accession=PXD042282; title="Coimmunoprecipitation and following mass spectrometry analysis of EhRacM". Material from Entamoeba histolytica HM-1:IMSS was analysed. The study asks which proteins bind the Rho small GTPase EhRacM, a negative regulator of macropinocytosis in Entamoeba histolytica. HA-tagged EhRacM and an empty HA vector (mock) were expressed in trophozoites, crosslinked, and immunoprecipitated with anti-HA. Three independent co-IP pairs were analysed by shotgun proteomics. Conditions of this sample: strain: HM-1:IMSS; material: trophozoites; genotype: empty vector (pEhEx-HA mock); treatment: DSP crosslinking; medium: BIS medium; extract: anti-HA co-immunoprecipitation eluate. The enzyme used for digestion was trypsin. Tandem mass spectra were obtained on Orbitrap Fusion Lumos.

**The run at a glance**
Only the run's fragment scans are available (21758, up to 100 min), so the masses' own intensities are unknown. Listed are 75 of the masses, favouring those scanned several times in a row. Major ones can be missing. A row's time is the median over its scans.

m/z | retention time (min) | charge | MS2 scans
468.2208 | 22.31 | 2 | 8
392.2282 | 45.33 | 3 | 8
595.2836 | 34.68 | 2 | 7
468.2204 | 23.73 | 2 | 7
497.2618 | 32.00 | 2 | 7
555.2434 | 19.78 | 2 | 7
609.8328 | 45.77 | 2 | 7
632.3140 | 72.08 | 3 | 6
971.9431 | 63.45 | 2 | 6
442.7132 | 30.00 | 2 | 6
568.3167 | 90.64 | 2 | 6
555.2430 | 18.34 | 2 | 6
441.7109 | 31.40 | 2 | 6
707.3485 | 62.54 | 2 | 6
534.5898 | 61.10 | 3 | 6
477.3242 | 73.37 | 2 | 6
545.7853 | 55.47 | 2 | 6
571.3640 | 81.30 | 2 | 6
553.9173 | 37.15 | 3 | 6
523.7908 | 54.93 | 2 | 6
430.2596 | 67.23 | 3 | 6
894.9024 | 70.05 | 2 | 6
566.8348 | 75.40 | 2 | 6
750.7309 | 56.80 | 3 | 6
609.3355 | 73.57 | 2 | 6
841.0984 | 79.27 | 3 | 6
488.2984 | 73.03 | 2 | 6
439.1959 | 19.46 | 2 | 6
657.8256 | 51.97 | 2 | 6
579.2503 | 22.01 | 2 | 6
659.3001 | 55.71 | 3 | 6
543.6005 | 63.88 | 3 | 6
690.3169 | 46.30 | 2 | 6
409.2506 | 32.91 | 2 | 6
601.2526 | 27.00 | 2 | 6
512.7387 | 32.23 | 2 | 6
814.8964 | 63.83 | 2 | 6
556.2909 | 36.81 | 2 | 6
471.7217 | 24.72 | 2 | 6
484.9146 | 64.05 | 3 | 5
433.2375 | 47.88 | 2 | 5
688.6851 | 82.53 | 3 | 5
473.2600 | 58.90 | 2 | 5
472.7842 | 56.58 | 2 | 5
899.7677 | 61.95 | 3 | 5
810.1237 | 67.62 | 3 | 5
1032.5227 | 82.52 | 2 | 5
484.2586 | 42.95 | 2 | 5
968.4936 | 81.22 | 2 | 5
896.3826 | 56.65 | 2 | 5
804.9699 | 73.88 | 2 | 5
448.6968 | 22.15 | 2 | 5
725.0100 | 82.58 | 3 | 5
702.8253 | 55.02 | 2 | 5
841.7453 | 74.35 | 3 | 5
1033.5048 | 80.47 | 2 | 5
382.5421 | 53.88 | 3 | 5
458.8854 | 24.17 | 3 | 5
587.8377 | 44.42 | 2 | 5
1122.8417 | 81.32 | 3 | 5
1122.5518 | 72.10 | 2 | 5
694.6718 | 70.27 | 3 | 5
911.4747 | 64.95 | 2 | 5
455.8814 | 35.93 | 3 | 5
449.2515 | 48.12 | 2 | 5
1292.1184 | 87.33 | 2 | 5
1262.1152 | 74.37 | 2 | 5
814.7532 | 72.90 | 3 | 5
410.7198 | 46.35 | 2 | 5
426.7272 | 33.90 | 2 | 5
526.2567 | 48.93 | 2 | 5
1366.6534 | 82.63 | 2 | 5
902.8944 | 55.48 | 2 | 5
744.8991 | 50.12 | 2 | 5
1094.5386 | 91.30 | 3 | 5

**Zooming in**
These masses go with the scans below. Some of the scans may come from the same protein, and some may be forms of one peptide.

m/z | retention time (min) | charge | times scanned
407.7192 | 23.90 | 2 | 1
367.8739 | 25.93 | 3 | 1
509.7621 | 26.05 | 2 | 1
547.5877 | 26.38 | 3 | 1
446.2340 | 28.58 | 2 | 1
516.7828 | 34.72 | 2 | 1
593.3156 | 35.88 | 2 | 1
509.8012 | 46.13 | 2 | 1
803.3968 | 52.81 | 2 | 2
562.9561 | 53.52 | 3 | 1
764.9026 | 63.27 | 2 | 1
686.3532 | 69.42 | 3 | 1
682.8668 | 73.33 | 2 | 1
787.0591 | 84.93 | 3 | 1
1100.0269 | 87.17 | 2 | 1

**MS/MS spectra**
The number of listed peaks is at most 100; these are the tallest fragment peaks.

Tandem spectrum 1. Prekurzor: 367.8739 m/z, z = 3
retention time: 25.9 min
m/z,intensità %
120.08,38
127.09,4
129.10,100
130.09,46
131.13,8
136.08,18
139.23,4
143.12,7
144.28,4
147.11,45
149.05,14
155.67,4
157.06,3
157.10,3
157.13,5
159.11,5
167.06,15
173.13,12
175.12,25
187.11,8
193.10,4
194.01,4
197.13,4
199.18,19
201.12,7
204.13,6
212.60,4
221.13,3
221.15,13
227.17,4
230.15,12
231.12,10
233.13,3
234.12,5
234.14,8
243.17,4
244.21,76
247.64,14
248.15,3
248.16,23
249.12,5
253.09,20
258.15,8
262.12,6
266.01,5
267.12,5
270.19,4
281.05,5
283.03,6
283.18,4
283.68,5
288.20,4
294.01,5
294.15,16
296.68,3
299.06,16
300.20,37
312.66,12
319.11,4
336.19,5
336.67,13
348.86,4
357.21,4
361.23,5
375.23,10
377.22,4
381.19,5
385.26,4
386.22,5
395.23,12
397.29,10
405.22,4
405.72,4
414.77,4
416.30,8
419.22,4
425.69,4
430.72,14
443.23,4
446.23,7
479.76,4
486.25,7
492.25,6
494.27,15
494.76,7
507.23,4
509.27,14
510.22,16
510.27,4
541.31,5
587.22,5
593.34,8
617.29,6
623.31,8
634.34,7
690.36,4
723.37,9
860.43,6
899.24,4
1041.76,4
Ranking:
* LKHDVNFTK [near certain]
Ion assignments:
y(1): 147.11
y(2): 248.16
y(3): 395.23
y(4): 509.27
y(6): 723.37
y(7): 860.43
y(7)^2: 430.72
y(8)^2: 494.76
b(4): 494.27
b(4)^2: 247.64
b(5): 593.34
y(1)-18: 129.10
y(1)-17: 130.09
y(2)-18: 230.15
y(3)-18: 377.22
y(4)-17: 492.25
y(8)-17^2: 486.25
b(3)-18: 361.23
b(6)-17: 690.36
b(7)-17^2: 419.22
int KHD: 381.19
immonium F: 120.08

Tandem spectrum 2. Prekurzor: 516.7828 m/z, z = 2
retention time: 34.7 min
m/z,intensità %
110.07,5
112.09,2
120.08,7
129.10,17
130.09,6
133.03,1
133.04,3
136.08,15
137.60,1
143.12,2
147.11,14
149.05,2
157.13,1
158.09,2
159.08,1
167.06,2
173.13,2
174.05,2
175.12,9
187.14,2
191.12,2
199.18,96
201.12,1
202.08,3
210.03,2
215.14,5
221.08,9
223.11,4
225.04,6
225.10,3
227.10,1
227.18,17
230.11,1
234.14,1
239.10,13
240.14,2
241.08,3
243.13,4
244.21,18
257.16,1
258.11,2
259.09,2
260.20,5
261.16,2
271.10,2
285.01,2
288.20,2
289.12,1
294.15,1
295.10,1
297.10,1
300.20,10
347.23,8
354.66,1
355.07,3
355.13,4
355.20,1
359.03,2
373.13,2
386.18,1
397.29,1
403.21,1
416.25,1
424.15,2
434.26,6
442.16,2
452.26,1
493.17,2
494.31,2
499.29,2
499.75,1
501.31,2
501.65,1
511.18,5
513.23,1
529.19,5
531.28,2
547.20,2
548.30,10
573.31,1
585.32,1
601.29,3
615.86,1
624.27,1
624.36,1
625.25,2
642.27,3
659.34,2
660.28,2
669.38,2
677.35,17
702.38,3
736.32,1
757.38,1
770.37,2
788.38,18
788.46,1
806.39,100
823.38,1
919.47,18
Ranking:
* LIEENSSLK [near certain]
Ion assignments:
y(1): 147.11
y(2): 260.20
y(3): 347.23
y(4): 434.26
y(5): 548.30
y(6): 677.35
y(7): 806.39
y(8): 919.47
b(2): 227.18
y(1)-18: 129.10
y(1)-17: 130.09
y(4)-18: 416.25
y(5)-17: 531.28
y(6)-18: 659.34
y(7)-18: 788.38
a(2): 199.18
int SL-28: 173.13
int SL: 201.12
int NS: 202.08
int IE-28: 215.14
int EE-18: 241.08
int IE: 243.13
int EE: 259.09
int NSS-18: 271.10
int NSS: 289.12
int EEN-18: 355.13
int EEN: 373.13

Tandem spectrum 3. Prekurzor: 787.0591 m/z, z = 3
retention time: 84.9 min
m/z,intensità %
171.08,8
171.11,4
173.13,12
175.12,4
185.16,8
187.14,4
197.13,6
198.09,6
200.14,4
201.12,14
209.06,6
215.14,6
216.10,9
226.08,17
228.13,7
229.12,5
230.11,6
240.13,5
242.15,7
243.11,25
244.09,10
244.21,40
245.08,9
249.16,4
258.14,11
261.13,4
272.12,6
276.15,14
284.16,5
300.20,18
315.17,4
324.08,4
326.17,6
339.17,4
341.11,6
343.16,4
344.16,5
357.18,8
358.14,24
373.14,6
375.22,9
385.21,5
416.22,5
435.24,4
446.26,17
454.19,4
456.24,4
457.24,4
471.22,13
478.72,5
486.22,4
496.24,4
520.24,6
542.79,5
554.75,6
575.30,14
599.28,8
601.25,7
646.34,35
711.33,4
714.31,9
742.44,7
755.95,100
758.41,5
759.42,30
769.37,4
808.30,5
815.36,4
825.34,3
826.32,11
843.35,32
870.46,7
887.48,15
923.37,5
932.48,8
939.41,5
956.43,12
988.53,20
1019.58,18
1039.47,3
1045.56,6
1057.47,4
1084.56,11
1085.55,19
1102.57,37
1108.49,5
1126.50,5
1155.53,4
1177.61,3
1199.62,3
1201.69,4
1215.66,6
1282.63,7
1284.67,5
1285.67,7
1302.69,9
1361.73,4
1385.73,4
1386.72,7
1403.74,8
Ranking:
* NQDLQDEITSINTQLAEAVEK [near certain]
Ion assignments:
y(2): 276.15
y(3): 375.22
y(4): 446.26
y(5): 575.30
y(6): 646.34
y(7): 759.42
y(8): 887.48
y(9): 988.53
y(10): 1102.57
y(11): 1215.66
y(12): 1302.69
y(13): 1403.74
b(2): 243.11
b(3): 358.14
b(4): 471.22
b(5): 599.28
b(6): 714.31
b(7): 843.35
b(8): 956.43
b(9): 1057.47
y(2)-18: 258.14
y(8)-17: 870.46
y(8)-18^2: 435.24
y(10)-18: 1084.56
y(10)-17: 1085.55
y(10)-18^2: 542.79
y(12)-18: 1284.67
y(12)-17: 1285.67
y(13)-18: 1385.73
y(13)-17: 1386.72
b(2)-17: 226.08
b(3)-17: 341.11
b(4)-17: 454.19
b(7)-18: 825.34
b(7)-17: 826.32
b(8)-17: 939.41
b(9)-18: 1039.47
b(10)-18: 1126.50
int AV: 171.11
int SI-28: 173.13
int IT-28: 187.14
int IT-18: 197.13
int NT-18: 198.09
int IN-28: 200.14
int SI: 201.12
int IT: 215.14
int NT: 216.10
int IN: 228.13
int DL: 229.12
int TQ: 230.11
int LQ: 242.15
int QD: 244.09
int DE: 245.08
int AEA: 272.12
int SIN: 315.17
int NTQ: 344.16
int QDL: 357.18
int QDE: 373.14
int LAEA: 385.21
int TSIN: 416.22
int INTQ: 457.24
int LQDE: 486.22

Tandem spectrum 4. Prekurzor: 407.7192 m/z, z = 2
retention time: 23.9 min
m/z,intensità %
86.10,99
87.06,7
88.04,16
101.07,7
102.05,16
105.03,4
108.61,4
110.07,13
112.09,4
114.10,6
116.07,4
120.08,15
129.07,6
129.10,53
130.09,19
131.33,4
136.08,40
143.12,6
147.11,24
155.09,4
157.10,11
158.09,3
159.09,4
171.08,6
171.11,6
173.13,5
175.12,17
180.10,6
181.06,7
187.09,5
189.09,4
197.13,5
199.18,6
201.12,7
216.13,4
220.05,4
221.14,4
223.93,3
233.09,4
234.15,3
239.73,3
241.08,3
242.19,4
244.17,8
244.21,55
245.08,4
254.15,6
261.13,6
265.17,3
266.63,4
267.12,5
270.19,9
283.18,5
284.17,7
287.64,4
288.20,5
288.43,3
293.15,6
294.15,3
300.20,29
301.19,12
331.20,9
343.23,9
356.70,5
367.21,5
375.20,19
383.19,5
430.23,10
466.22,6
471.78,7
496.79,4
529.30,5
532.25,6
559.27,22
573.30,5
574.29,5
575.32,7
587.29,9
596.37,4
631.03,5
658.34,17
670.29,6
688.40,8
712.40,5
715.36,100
Ranking:
* VGVEEGPK [near certain]
Ion assignments:
y(1): 147.11
y(2): 244.17
y(3): 301.19
y(4): 430.23
y(5): 559.27
y(6): 658.34
y(7): 715.36
b(2): 157.10
y(1)-17: 130.09
y(3)-18: 283.18
a(2): 129.10
immonium E: 102.05

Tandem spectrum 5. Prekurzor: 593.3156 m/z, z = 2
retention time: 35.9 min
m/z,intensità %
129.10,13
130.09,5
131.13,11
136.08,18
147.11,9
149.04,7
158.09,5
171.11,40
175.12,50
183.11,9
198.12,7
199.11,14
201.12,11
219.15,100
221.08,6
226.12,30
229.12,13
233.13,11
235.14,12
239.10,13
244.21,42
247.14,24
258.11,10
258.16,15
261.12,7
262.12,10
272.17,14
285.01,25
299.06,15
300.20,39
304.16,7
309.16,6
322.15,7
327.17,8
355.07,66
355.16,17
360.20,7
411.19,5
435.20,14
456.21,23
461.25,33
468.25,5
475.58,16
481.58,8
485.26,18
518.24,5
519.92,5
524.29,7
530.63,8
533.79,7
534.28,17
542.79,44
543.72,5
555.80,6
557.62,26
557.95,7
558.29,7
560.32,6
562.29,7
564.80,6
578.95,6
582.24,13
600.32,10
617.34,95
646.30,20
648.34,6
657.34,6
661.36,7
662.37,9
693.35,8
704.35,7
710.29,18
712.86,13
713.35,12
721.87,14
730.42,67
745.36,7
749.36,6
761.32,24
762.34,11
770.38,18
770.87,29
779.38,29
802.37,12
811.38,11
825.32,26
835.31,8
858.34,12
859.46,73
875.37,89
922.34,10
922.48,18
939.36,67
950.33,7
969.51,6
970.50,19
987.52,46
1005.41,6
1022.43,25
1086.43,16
Ranking:
* TPQELGVTNAR [near certain]
Ion assignments:
y(1): 175.12
y(3): 360.20
y(4): 461.25
y(5): 560.32
y(6): 617.34
y(7): 730.42
y(8): 859.46
y(9): 987.52
y(10)^2: 542.79
b(2): 199.11
b(3): 327.17
b(4): 456.21
y(1)-17: 158.09
y(9)-18: 969.51
y(9)-17: 970.50
y(9)-18^2: 485.26
y(10)-18^2: 533.79
y(10)-17^2: 534.28
b(3)-18: 309.16
a(2): 171.11
int PQE: 355.16
int PQEL: 468.25
Apparently also in the isolation window: VFNDQM(+15.99)MER, charge 2, m/z 593.25; its peaks: b(2) 247.14, y(2) 304.16, y(3) 435.20, y(4) 582.24, y(5) 710.29, y(6) 825.32, y(7) 939.36, y(8) 1086.43

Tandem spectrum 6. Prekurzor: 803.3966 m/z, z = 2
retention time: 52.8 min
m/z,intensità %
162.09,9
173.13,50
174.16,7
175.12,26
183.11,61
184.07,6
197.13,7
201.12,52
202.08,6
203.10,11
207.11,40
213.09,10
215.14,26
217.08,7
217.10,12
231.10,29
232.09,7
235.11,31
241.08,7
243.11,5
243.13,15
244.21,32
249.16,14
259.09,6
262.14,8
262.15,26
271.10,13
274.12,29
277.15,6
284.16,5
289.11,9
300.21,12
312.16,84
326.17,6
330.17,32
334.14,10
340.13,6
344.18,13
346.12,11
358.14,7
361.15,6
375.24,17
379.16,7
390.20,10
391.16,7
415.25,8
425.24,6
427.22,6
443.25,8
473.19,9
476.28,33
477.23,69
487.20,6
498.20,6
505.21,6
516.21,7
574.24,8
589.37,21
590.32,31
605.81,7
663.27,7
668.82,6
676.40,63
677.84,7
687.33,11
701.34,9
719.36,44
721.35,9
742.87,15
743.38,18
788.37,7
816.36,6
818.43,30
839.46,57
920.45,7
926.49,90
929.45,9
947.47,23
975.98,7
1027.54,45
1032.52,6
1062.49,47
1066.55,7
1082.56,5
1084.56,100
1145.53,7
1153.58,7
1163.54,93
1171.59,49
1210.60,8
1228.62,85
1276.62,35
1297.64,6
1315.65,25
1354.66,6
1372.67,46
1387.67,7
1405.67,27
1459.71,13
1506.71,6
Ranking:
* VTELTDEVEISQDK [near certain]
Ion assignments:
y(2): 262.14
y(3): 390.20
y(4): 477.23
y(5): 590.32
y(6): 719.36
y(7): 818.43
y(8): 947.47
y(9): 1062.49
y(10): 1163.54
y(11): 1276.62
y(12): 1405.67
y(13): 1506.71
b(2): 201.12
b(3): 330.17
b(4): 443.25
b(7): 788.37
y(6)-18: 701.34
y(8)-18: 929.45
y(10)-18: 1145.53
y(12)-18: 1387.67
b(2)-18: 183.11
b(3)-18: 312.16
b(4)-18: 425.24
a(2): 173.13
a(4): 415.25
int TEL-18: 326.17
int TEL: 344.18
int TDE: 346.12
int DEVE: 473.19

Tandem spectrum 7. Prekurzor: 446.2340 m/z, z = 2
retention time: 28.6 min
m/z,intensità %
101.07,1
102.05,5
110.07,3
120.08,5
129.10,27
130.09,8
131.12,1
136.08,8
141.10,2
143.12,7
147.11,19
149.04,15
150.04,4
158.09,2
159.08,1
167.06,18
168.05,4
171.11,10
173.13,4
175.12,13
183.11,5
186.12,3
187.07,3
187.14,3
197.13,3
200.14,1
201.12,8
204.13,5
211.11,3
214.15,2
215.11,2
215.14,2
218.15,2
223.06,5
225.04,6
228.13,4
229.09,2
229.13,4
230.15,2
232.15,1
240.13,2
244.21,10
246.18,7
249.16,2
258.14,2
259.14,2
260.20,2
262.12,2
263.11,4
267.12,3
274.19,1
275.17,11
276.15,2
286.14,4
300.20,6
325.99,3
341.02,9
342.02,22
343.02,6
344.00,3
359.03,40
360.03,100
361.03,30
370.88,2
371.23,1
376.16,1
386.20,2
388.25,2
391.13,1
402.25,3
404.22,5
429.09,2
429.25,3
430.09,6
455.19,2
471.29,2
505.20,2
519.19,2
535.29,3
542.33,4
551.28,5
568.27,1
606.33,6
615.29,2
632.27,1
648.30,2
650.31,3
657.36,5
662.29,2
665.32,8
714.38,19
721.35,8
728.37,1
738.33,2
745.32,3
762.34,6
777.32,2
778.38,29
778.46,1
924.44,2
Ranking:
* LGDAM(+15.99)QLK [near certain]
Ion assignments:
y(1): 147.11
y(2): 260.20
y(3): 388.25
y(4): 535.29
y(5): 606.33
y(6): 721.35
y(7): 778.38
b(2): 171.11
b(3): 286.14
b(6): 632.27
y(1)-18: 129.10
y(1)-17: 130.09
y(3)-17: 371.23
y(4)-64: 471.29
y(5)-64: 542.33
y(6)-64: 657.36
y(7)-64: 714.38
b(6)-64: 568.27
a(2): 143.12
a(3): 258.14
immonium Q: 101.07
Apparently also in the isolation window: INNFEAGK, charge 2, m/z 446.73; its peaks: y(2) 204.13, b(2) 228.13, y(3) 275.17, y(4) 404.22, y(5) 551.28, y(6) 665.32

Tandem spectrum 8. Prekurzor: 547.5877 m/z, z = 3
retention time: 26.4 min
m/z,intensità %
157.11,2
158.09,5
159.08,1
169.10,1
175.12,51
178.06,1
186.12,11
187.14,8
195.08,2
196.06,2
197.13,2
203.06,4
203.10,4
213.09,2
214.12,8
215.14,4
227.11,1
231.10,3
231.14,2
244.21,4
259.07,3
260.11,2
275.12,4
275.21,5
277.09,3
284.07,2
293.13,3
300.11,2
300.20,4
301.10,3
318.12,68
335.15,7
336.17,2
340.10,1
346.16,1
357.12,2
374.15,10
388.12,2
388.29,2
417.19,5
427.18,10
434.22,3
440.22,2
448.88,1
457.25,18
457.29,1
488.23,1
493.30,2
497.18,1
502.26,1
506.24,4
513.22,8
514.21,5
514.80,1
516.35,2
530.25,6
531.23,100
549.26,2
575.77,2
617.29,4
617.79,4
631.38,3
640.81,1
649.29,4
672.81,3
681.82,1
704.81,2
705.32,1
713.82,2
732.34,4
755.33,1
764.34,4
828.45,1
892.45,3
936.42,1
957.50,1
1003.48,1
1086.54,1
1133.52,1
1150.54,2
Ranking:
* ITEM(+15.99)EENM(+15.99)DQLKK [very likely]
Ion assignments:
y(2): 275.21
y(3): 388.29
y(4): 516.35
y(5): 631.38
y(7): 892.45
y(9): 1150.54
y(9)^2: 575.77
y(10)^2: 649.29
y(11)^2: 713.82
y(12)^2: 764.34
b(2): 215.14
y(7)-64: 828.45
y(8)-64: 957.50
y(8)-18: 1003.48
y(9)-64: 1086.54
y(9)-17: 1133.52
y(10)-64^2: 617.29
y(11)-64^2: 681.82
y(11)-18^2: 704.81
y(12)-64^2: 732.34
y(12)-18^2: 755.33
b(2)-18: 197.13
a(2): 187.14
y(10)-64^2 13C: 617.79

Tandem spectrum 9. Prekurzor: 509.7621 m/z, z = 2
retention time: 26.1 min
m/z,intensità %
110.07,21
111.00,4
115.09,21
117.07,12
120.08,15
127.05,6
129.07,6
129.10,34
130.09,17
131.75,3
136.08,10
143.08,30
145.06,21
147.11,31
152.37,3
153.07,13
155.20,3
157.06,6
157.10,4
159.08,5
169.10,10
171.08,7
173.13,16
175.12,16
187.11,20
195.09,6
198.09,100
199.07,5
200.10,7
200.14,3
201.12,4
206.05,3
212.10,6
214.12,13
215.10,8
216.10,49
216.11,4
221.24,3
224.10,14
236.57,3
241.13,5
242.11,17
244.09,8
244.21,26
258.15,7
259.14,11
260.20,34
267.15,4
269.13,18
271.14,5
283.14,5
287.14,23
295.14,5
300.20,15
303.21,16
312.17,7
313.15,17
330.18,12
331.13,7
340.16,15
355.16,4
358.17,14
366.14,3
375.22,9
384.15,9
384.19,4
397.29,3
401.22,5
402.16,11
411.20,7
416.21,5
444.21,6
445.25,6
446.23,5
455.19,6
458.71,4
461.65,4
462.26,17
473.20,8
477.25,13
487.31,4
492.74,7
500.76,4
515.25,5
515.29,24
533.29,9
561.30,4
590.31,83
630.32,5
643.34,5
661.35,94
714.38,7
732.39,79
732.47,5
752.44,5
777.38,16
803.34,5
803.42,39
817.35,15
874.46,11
Ranking:
* GSAAAAGASDLK [near certain]
Ion assignments:
y(1): 147.11
y(2): 260.20
y(3): 375.22
y(4): 462.26
y(5): 533.29
y(6): 590.31
y(7): 661.35
y(8): 732.39
y(9): 803.42
y(10): 874.46
b(2): 145.06
b(3): 216.10
b(4): 287.14
b(5): 358.17
y(1)-18: 129.10
y(1)-17: 130.09
y(7)-18: 643.34
y(8)-18: 714.38
b(2)-18: 127.05
b(3)-18: 198.09
b(4)-18: 269.13
b(5)-18: 340.16
b(6)-18: 411.20
a(2): 117.07
a(4): 259.14
a(5): 330.18
precursor-18^2: 500.76
int AA-28: 115.09
int AG: 129.07
int AA: 143.08
int SA: 159.08
int AAG: 200.10
int AAA: 214.12
int AAAG: 271.14
int GASD: 331.13

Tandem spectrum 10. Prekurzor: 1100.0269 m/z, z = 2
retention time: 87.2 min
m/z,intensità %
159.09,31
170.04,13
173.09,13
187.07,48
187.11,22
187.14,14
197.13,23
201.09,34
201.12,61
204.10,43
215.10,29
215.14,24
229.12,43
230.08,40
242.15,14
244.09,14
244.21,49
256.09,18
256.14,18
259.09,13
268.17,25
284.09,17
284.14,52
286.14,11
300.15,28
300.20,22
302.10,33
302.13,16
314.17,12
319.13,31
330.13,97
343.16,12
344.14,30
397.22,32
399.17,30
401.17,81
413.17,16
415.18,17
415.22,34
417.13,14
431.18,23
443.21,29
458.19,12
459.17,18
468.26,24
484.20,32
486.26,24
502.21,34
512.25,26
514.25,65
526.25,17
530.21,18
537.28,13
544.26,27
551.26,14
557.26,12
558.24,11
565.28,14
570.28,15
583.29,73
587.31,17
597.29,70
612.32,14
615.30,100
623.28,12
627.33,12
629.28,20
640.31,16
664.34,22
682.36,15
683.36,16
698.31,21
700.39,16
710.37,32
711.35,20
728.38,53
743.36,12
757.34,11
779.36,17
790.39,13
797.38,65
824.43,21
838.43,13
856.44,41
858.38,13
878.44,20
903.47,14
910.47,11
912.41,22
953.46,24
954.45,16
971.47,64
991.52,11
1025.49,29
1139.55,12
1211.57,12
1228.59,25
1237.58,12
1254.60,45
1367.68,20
Ranking:
* LTAEEALQDPWLADVDIDNA [near certain]
Ion assignments:
y(2): 204.10
y(3): 319.13
y(11): 1228.59
b(2): 215.14
b(4): 415.22
b(5): 544.26
b(6): 615.30
b(7): 728.38
b(8): 856.44
b(9): 971.47
b(11): 1254.60
b(12): 1367.68
y(2)-17: 187.07
y(3)-17: 302.10
y(4)-17: 415.18
y(5)-17: 530.21
y(6)-17: 629.28
y(11)-17: 1211.57
b(2)-18: 197.13
b(3)-18: 268.17
b(5)-18: 526.25
b(6)-18: 597.29
b(7)-18: 710.37
b(8)-18: 838.43
b(9)-18: 953.46
b(9)-17: 954.45
b(11)-17: 1237.58
a(2): 187.14
a(6): 587.31
a(7): 700.39
int ADV: 286.14
int LAD: 300.15
int TAE: 302.13
int EAL: 314.17
int AEE: 330.13
int IDN: 343.16
int DID: 344.14
int PWL: 397.22
int DPW: 399.17
int AEEA: 401.17
int TAEE: 431.18
int EEAL: 443.21
int DIDN: 458.19
int PWLA: 468.26
int DPWL: 512.25
int PWLAD: 583.29
int PWLADV: 682.36
immonium W: 159.09

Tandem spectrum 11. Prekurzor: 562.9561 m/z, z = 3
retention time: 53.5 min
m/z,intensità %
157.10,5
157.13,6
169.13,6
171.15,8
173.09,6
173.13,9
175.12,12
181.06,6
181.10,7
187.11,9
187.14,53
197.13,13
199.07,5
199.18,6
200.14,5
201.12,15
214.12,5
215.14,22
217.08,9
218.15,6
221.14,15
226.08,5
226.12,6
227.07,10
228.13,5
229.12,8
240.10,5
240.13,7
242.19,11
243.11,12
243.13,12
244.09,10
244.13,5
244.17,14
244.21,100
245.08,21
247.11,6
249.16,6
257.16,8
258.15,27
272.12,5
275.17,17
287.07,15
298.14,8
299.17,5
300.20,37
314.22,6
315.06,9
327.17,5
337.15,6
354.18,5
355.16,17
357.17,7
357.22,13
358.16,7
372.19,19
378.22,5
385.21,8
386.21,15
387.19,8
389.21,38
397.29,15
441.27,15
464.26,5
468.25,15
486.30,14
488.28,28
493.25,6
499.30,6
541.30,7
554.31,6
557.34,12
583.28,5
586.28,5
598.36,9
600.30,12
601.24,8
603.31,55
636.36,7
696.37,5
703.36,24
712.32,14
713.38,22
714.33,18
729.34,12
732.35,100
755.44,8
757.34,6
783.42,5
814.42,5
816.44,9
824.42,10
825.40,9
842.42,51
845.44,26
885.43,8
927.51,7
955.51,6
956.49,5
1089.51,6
Ranking:
* IKDLQDEIEDVNQK [near certain]
Ion assignments:
y(2): 275.17
y(3): 389.21
y(4): 488.28
y(5): 603.31
y(6): 732.35
y(7): 845.44
y(9): 1089.51
b(2): 242.19
b(3): 357.22
b(5): 598.36
b(6): 713.38
b(7): 842.42
b(8): 955.51
b(10)^2: 600.30
y(2)-18: 257.16
y(2)-17: 258.15
y(3)-17: 372.19
y(5)-17: 586.28
b(7)-18: 824.42
b(7)-17: 825.40
a(8): 927.51
int DEI: 358.16

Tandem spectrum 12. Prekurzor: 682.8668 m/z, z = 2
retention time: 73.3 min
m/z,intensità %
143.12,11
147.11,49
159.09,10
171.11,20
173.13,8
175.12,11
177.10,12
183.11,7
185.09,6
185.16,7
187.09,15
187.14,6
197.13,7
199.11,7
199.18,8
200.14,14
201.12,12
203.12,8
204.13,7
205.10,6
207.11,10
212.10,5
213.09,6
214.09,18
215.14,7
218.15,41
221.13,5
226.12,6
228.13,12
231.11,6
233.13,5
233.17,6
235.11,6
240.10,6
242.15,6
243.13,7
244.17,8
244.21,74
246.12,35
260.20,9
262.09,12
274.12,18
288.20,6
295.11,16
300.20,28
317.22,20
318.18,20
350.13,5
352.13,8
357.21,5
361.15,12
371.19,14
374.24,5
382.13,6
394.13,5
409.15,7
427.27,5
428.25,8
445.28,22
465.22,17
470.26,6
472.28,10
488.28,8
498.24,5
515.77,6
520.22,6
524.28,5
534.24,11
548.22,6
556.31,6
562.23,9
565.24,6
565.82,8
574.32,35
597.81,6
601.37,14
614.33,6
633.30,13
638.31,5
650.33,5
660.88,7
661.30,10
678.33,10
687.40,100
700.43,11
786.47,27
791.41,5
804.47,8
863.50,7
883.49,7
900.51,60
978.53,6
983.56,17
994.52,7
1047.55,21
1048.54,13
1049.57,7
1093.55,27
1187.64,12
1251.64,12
Ranking:
* LGFM(+15.99)NVLEQVAK [near certain]
Ion assignments:
y(1): 147.11
y(2): 218.15
y(3): 317.22
y(4): 445.28
y(5): 574.32
y(6): 687.40
y(7): 786.47
y(8): 900.51
y(9): 1047.55
y(9)^2: 524.28
y(10)^2: 597.81
y(11): 1251.64
b(2): 171.11
b(3): 318.18
b(4): 465.22
b(6): 678.33
b(7): 791.41
y(2)-18: 200.14
y(2)-17: 201.12
y(4)-18: 427.27
y(4)-17: 428.25
y(5)-18: 556.31
y(8)-17: 883.49
y(9)-64: 983.56
y(9)-17^2: 515.77
y(10)-64^2: 565.82
y(11)-64: 1187.64
b(5)-17: 562.23
b(6)-64: 614.33
b(6)-17: 661.30
a(2): 143.12
a(6): 650.33
int GF-28: 177.10
int GF: 205.10
int LE-28: 215.14
int QV: 228.13
int LE: 243.13
int M(+15.99)N: 262.09
int FM(+15.99): 295.11
int GFM(+15.99): 352.13
int M(+15.99)NV: 361.15
int LEQ: 371.19
int FM(+15.99)N: 409.15
int VLEQ: 470.26
Apparently also in the isolation window: SWDDYVLNNLK, charge 2, m/z 683.84; its peaks: y(2) 260.20, b(2) 274.12, y(3) 374.24, y(4) 488.28, y(5) 601.37, y(6) 700.43, y(7) 863.50, y(8) 978.53, y(9) 1093.55

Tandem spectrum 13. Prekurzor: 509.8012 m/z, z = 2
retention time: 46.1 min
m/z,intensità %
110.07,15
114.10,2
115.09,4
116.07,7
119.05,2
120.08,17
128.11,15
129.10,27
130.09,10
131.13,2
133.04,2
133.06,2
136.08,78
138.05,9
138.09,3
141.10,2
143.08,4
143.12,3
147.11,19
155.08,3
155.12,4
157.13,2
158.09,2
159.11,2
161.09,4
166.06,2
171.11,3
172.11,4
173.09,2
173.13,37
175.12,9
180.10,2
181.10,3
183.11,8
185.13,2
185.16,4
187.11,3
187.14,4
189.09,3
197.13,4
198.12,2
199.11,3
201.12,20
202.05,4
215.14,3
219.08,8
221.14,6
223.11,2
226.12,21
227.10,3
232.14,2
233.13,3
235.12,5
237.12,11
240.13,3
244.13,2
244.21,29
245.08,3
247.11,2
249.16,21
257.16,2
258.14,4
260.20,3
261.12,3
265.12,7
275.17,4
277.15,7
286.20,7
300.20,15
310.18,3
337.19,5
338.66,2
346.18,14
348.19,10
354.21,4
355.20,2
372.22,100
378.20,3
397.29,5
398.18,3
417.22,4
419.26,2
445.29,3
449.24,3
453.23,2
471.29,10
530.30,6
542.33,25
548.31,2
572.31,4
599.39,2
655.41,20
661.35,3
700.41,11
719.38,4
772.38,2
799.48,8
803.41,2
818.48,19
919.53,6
Ranking:
* VTYIAVPQK [near certain]
Ion assignments:
y(1): 147.11
y(2): 275.17
y(3): 372.22
y(4): 471.29
y(5): 542.33
y(6): 655.41
y(7): 818.48
y(8): 919.53
b(2): 201.12
b(5): 548.31
y(1)-18: 129.10
y(1)-17: 130.09
y(2)-18: 257.16
y(2)-17: 258.14
y(3)-18: 354.21
y(3)-17: 355.20
b(2)-18: 183.11
b(3)-18: 346.18
a(2): 173.13
int AV-28: 143.12
int IA-28: 157.13
int AV: 171.11
int IA: 185.13
int VP: 197.13
int PQ-28: 198.12
int PQ: 226.12
int TY-28: 237.12
int TY-18: 247.11
int YI-28: 249.16
int TY: 265.12
int YI: 277.15
int YIA: 348.19
int TYI: 378.20
int TYIA: 449.24
immonium Y: 136.08

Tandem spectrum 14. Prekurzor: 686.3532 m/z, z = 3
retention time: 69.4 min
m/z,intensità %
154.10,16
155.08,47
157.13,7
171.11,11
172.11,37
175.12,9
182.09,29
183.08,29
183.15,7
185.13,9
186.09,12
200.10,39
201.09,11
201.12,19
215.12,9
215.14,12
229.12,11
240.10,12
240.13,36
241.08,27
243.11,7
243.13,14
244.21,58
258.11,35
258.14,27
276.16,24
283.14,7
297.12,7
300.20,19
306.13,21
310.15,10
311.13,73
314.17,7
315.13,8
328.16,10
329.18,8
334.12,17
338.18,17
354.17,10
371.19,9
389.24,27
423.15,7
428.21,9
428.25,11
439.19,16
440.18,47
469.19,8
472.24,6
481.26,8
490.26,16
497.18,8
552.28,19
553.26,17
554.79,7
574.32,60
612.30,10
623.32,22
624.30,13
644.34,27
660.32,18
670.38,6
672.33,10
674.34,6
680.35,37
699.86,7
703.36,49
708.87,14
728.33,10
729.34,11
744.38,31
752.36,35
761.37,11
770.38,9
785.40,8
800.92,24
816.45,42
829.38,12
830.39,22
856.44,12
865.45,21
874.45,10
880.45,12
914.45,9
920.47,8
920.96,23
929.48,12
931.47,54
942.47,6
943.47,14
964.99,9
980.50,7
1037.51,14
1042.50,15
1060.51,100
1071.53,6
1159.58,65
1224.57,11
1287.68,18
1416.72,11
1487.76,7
Ranking:
* QAQELAEKVEDLEGQLEK [near certain]
Ion assignments:
y(2): 276.16
y(3): 389.24
y(5): 574.32
y(6): 703.36
y(7): 816.45
y(8): 931.47
y(9): 1060.51
y(10): 1159.58
y(11): 1287.68
y(11)^2: 644.34
y(12): 1416.72
y(12)^2: 708.87
y(13): 1487.76
y(13)^2: 744.38
y(14)^2: 800.92
y(15)^2: 865.45
y(16)^2: 929.48
y(17)^2: 964.99
b(2): 200.10
b(3): 328.16
y(2)-18: 258.14
y(8)-17: 914.45
y(9)-18: 1042.50
y(12)-18^2: 699.86
y(15)-18^2: 856.44
y(16)-18^2: 920.47
y(16)-17^2: 920.96
b(2)-18: 182.09
b(2)-17: 183.08
b(3)-18: 310.15
b(3)-17: 311.13
b(4)-18: 439.19
b(4)-17: 440.18
b(5)-18: 552.28
b(5)-17: 553.26
b(6)-18: 623.32
b(6)-17: 624.30
b(7)-18: 752.36
b(8)-18: 880.45
b(9)-17: 980.50
b(9)-18^2: 490.26
b(10)-18^2: 554.79
b(11)-17: 1224.57
b(11)-18^2: 612.30
a(2): 172.11
precursor-18^3: 680.35
int LA-28: 157.13
int LA: 185.13
int GQ: 186.09
int AE: 201.09
int VE-28: 201.12
int EL-28: 215.14
int VE: 229.12
int QE-18: 240.10
int EL: 243.13
int QE: 258.11
int EGQ-18: 297.12
int ELA: 314.17
int EGQ: 315.13
int AEK: 329.18
int QEL: 371.19
int AEKV: 428.25
int KVED: 472.24
Apparently also in the isolation window: GLEQLTGFADYR, charge 2, m/z 685.34; its peaks: b(2) 171.11, y(1) 175.12, y(2) 338.18, b(4) 428.21, y(6) 728.33, y(7) 829.38, y(8) 942.47

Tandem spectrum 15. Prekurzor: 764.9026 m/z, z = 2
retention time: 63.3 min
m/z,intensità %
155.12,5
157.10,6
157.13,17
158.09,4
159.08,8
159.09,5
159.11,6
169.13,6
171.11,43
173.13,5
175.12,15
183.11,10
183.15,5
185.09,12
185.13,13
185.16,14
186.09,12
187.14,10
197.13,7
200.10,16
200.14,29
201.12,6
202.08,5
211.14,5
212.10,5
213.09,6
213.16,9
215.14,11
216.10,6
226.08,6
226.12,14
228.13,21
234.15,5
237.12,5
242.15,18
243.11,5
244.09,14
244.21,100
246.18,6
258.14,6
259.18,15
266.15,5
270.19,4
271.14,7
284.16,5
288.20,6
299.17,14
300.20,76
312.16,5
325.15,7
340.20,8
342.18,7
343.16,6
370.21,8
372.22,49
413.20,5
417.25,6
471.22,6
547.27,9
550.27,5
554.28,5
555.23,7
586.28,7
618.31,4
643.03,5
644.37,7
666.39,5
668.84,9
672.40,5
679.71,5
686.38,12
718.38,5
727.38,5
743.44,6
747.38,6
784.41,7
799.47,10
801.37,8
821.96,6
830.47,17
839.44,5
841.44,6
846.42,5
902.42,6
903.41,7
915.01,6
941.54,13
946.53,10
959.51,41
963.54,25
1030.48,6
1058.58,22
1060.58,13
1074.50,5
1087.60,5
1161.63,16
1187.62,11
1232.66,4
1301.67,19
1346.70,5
Ranking:
* NLNEVESVNIELR [near certain]
Ion assignments:
y(1): 175.12
y(2): 288.20
y(3): 417.25
y(5): 644.37
y(6): 743.44
y(6)^2: 372.22
y(7): 830.47
y(8): 959.51
y(9): 1058.58
y(10): 1187.62
y(11): 1301.67
b(2): 228.13
b(3): 342.18
b(4): 471.22
y(1)-17: 158.09
y(2)-18: 270.19
b(3)-17: 325.15
a(2): 200.14
int NEV: 343.16

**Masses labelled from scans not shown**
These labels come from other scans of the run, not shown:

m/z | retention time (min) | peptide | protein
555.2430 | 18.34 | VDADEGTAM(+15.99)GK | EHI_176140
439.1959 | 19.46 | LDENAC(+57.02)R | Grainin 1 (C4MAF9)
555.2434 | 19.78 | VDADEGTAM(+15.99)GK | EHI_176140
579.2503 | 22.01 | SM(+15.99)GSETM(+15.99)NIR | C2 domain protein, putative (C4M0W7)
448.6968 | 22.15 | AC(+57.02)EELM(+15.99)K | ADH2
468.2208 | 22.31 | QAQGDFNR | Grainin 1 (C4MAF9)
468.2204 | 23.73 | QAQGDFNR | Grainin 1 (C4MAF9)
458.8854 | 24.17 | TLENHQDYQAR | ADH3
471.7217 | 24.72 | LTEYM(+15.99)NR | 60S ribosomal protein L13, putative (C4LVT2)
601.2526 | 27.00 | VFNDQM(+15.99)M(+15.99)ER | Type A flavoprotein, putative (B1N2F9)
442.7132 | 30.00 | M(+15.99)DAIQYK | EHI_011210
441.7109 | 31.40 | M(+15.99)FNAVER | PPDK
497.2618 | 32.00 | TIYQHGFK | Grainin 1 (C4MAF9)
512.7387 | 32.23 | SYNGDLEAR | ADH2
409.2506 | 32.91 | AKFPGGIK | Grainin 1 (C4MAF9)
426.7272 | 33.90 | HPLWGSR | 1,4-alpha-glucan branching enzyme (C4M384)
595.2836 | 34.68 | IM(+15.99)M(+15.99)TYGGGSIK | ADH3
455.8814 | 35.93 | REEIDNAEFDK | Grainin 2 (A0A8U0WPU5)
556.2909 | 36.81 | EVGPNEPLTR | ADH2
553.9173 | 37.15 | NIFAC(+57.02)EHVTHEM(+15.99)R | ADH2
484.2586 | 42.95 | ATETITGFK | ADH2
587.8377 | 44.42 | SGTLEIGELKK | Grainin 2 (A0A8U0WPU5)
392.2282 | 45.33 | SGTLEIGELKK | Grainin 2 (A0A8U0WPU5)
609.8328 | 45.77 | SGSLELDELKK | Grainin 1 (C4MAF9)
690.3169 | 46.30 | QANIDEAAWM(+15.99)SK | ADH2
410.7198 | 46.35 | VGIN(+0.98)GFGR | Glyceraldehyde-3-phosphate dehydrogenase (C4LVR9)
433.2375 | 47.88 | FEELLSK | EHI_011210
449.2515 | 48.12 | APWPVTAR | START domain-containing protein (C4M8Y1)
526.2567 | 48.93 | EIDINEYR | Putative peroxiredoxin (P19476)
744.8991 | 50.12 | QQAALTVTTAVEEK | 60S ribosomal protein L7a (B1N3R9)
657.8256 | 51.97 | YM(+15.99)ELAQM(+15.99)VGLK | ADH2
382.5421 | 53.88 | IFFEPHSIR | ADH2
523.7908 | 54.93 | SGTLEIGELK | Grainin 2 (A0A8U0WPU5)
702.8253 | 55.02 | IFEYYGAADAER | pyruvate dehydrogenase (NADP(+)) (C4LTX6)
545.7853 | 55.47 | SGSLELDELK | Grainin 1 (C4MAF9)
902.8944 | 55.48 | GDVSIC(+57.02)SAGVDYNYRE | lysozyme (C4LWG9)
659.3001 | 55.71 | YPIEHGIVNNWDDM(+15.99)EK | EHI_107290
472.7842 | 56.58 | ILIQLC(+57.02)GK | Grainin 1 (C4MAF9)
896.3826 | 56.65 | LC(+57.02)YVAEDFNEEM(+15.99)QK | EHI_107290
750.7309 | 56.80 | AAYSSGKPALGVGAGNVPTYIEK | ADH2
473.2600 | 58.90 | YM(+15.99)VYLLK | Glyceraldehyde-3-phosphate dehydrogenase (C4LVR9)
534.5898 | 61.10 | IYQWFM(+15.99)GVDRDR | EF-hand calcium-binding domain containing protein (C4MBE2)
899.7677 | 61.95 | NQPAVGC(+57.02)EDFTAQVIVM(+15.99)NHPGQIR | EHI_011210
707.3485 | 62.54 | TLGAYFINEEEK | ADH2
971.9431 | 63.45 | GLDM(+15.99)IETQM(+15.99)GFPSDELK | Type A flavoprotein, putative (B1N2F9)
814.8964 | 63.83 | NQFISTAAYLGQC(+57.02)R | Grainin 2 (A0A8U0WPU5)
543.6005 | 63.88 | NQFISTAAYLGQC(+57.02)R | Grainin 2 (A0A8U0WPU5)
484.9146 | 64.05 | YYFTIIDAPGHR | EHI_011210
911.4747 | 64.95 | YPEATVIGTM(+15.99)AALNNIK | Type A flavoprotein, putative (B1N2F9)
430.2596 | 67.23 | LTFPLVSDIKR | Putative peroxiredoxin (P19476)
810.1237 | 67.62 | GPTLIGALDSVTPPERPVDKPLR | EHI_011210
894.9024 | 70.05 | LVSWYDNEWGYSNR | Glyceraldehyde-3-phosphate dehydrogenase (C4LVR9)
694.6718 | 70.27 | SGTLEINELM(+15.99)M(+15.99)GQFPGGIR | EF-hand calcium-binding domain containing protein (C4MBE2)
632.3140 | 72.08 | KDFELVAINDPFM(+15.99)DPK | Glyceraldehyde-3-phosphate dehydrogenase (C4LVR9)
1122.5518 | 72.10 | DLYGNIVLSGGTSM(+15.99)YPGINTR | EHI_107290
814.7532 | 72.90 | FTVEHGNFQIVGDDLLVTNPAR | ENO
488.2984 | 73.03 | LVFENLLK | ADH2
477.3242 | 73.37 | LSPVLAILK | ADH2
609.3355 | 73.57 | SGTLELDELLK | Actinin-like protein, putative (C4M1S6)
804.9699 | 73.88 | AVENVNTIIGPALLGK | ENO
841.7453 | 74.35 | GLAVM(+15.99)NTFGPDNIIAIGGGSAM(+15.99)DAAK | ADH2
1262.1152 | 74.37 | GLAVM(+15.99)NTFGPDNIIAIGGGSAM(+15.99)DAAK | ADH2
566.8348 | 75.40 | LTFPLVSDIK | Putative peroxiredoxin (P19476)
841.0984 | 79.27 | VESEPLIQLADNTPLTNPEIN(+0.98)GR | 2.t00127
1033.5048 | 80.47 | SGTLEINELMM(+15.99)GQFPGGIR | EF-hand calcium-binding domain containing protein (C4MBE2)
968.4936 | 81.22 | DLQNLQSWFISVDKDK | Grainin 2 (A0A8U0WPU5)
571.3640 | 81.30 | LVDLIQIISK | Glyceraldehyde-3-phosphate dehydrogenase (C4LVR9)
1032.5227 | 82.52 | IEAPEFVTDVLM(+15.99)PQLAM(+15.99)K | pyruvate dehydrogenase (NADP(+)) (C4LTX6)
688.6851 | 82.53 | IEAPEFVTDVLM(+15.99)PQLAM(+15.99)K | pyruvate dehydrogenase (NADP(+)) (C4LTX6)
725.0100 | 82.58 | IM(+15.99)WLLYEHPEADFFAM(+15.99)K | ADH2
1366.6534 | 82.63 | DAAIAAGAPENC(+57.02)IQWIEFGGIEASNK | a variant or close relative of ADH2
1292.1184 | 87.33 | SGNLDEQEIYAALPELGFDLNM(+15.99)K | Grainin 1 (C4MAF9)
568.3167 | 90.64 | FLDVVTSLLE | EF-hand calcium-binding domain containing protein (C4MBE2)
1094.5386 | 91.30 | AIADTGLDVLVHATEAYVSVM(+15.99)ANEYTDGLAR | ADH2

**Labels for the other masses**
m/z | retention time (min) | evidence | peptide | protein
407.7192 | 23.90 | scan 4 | VGVEEGPK | ARG
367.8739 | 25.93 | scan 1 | LKHDVNFTK | Myosin heavy chain (C4M3P4)
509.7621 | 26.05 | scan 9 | GSAAAAGASDLK | Myosin heavy chain (C4M3P4)
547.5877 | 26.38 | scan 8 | ITEM(+15.99)EENM(+15.99)DQLKK | Myosin heavy chain (C4M3P4)
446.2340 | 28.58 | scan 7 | LGDAM(+15.99)QLK | Myosin heavy chain (C4M3P4)
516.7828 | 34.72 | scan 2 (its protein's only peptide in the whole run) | LIEENSSLK | Uncharacterized protein (C4M464) (rests on one peptide)
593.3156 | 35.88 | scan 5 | TPQELGVTNAR | ARG
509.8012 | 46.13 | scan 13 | VTYIAVPQK | ARG
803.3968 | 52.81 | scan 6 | VTELTDEVEISQDK | Myosin heavy chain (C4M3P4)
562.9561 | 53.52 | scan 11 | IKDLQDEIEDVNQK | Myosin heavy chain (C4M3P4)
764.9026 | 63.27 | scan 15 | NLNEVESVNIELR | ARG
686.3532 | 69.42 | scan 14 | QAQELAEKVEDLEGQLEK | Myosin heavy chain (C4M3P4)
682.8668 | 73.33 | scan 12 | LGFM(+15.99)NVLEQVAK | ARG
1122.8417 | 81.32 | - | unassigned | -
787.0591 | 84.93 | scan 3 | NQDLQDEITSINTQLAEAVEK | Myosin heavy chain (C4M3P4)
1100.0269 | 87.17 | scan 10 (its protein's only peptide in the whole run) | LTAEEALQDPWLADVDIDNA | non-specific serine/threonine protein kinase (C4LZF9) (rests on one peptide)

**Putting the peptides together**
- Scans 1, 3, 6, 7, 8, 9, 11 and 14: 8 peptides of Myosin heavy chain (EHI_140720, C4M3P4). These scans cover residues 864-884, 968-975, 1035-1043, 1088-1101, 1151-1163, 1221-1238, 1241-1252 and 1255-1268 of its 1312 residues.
- Scans 4, 5, 12, 13 and 15: 5 peptides of Arginase (ARG, C4LSS0). These scans cover residues 6-14, 20-27, 32-43 and 55-78 of its 296 residues.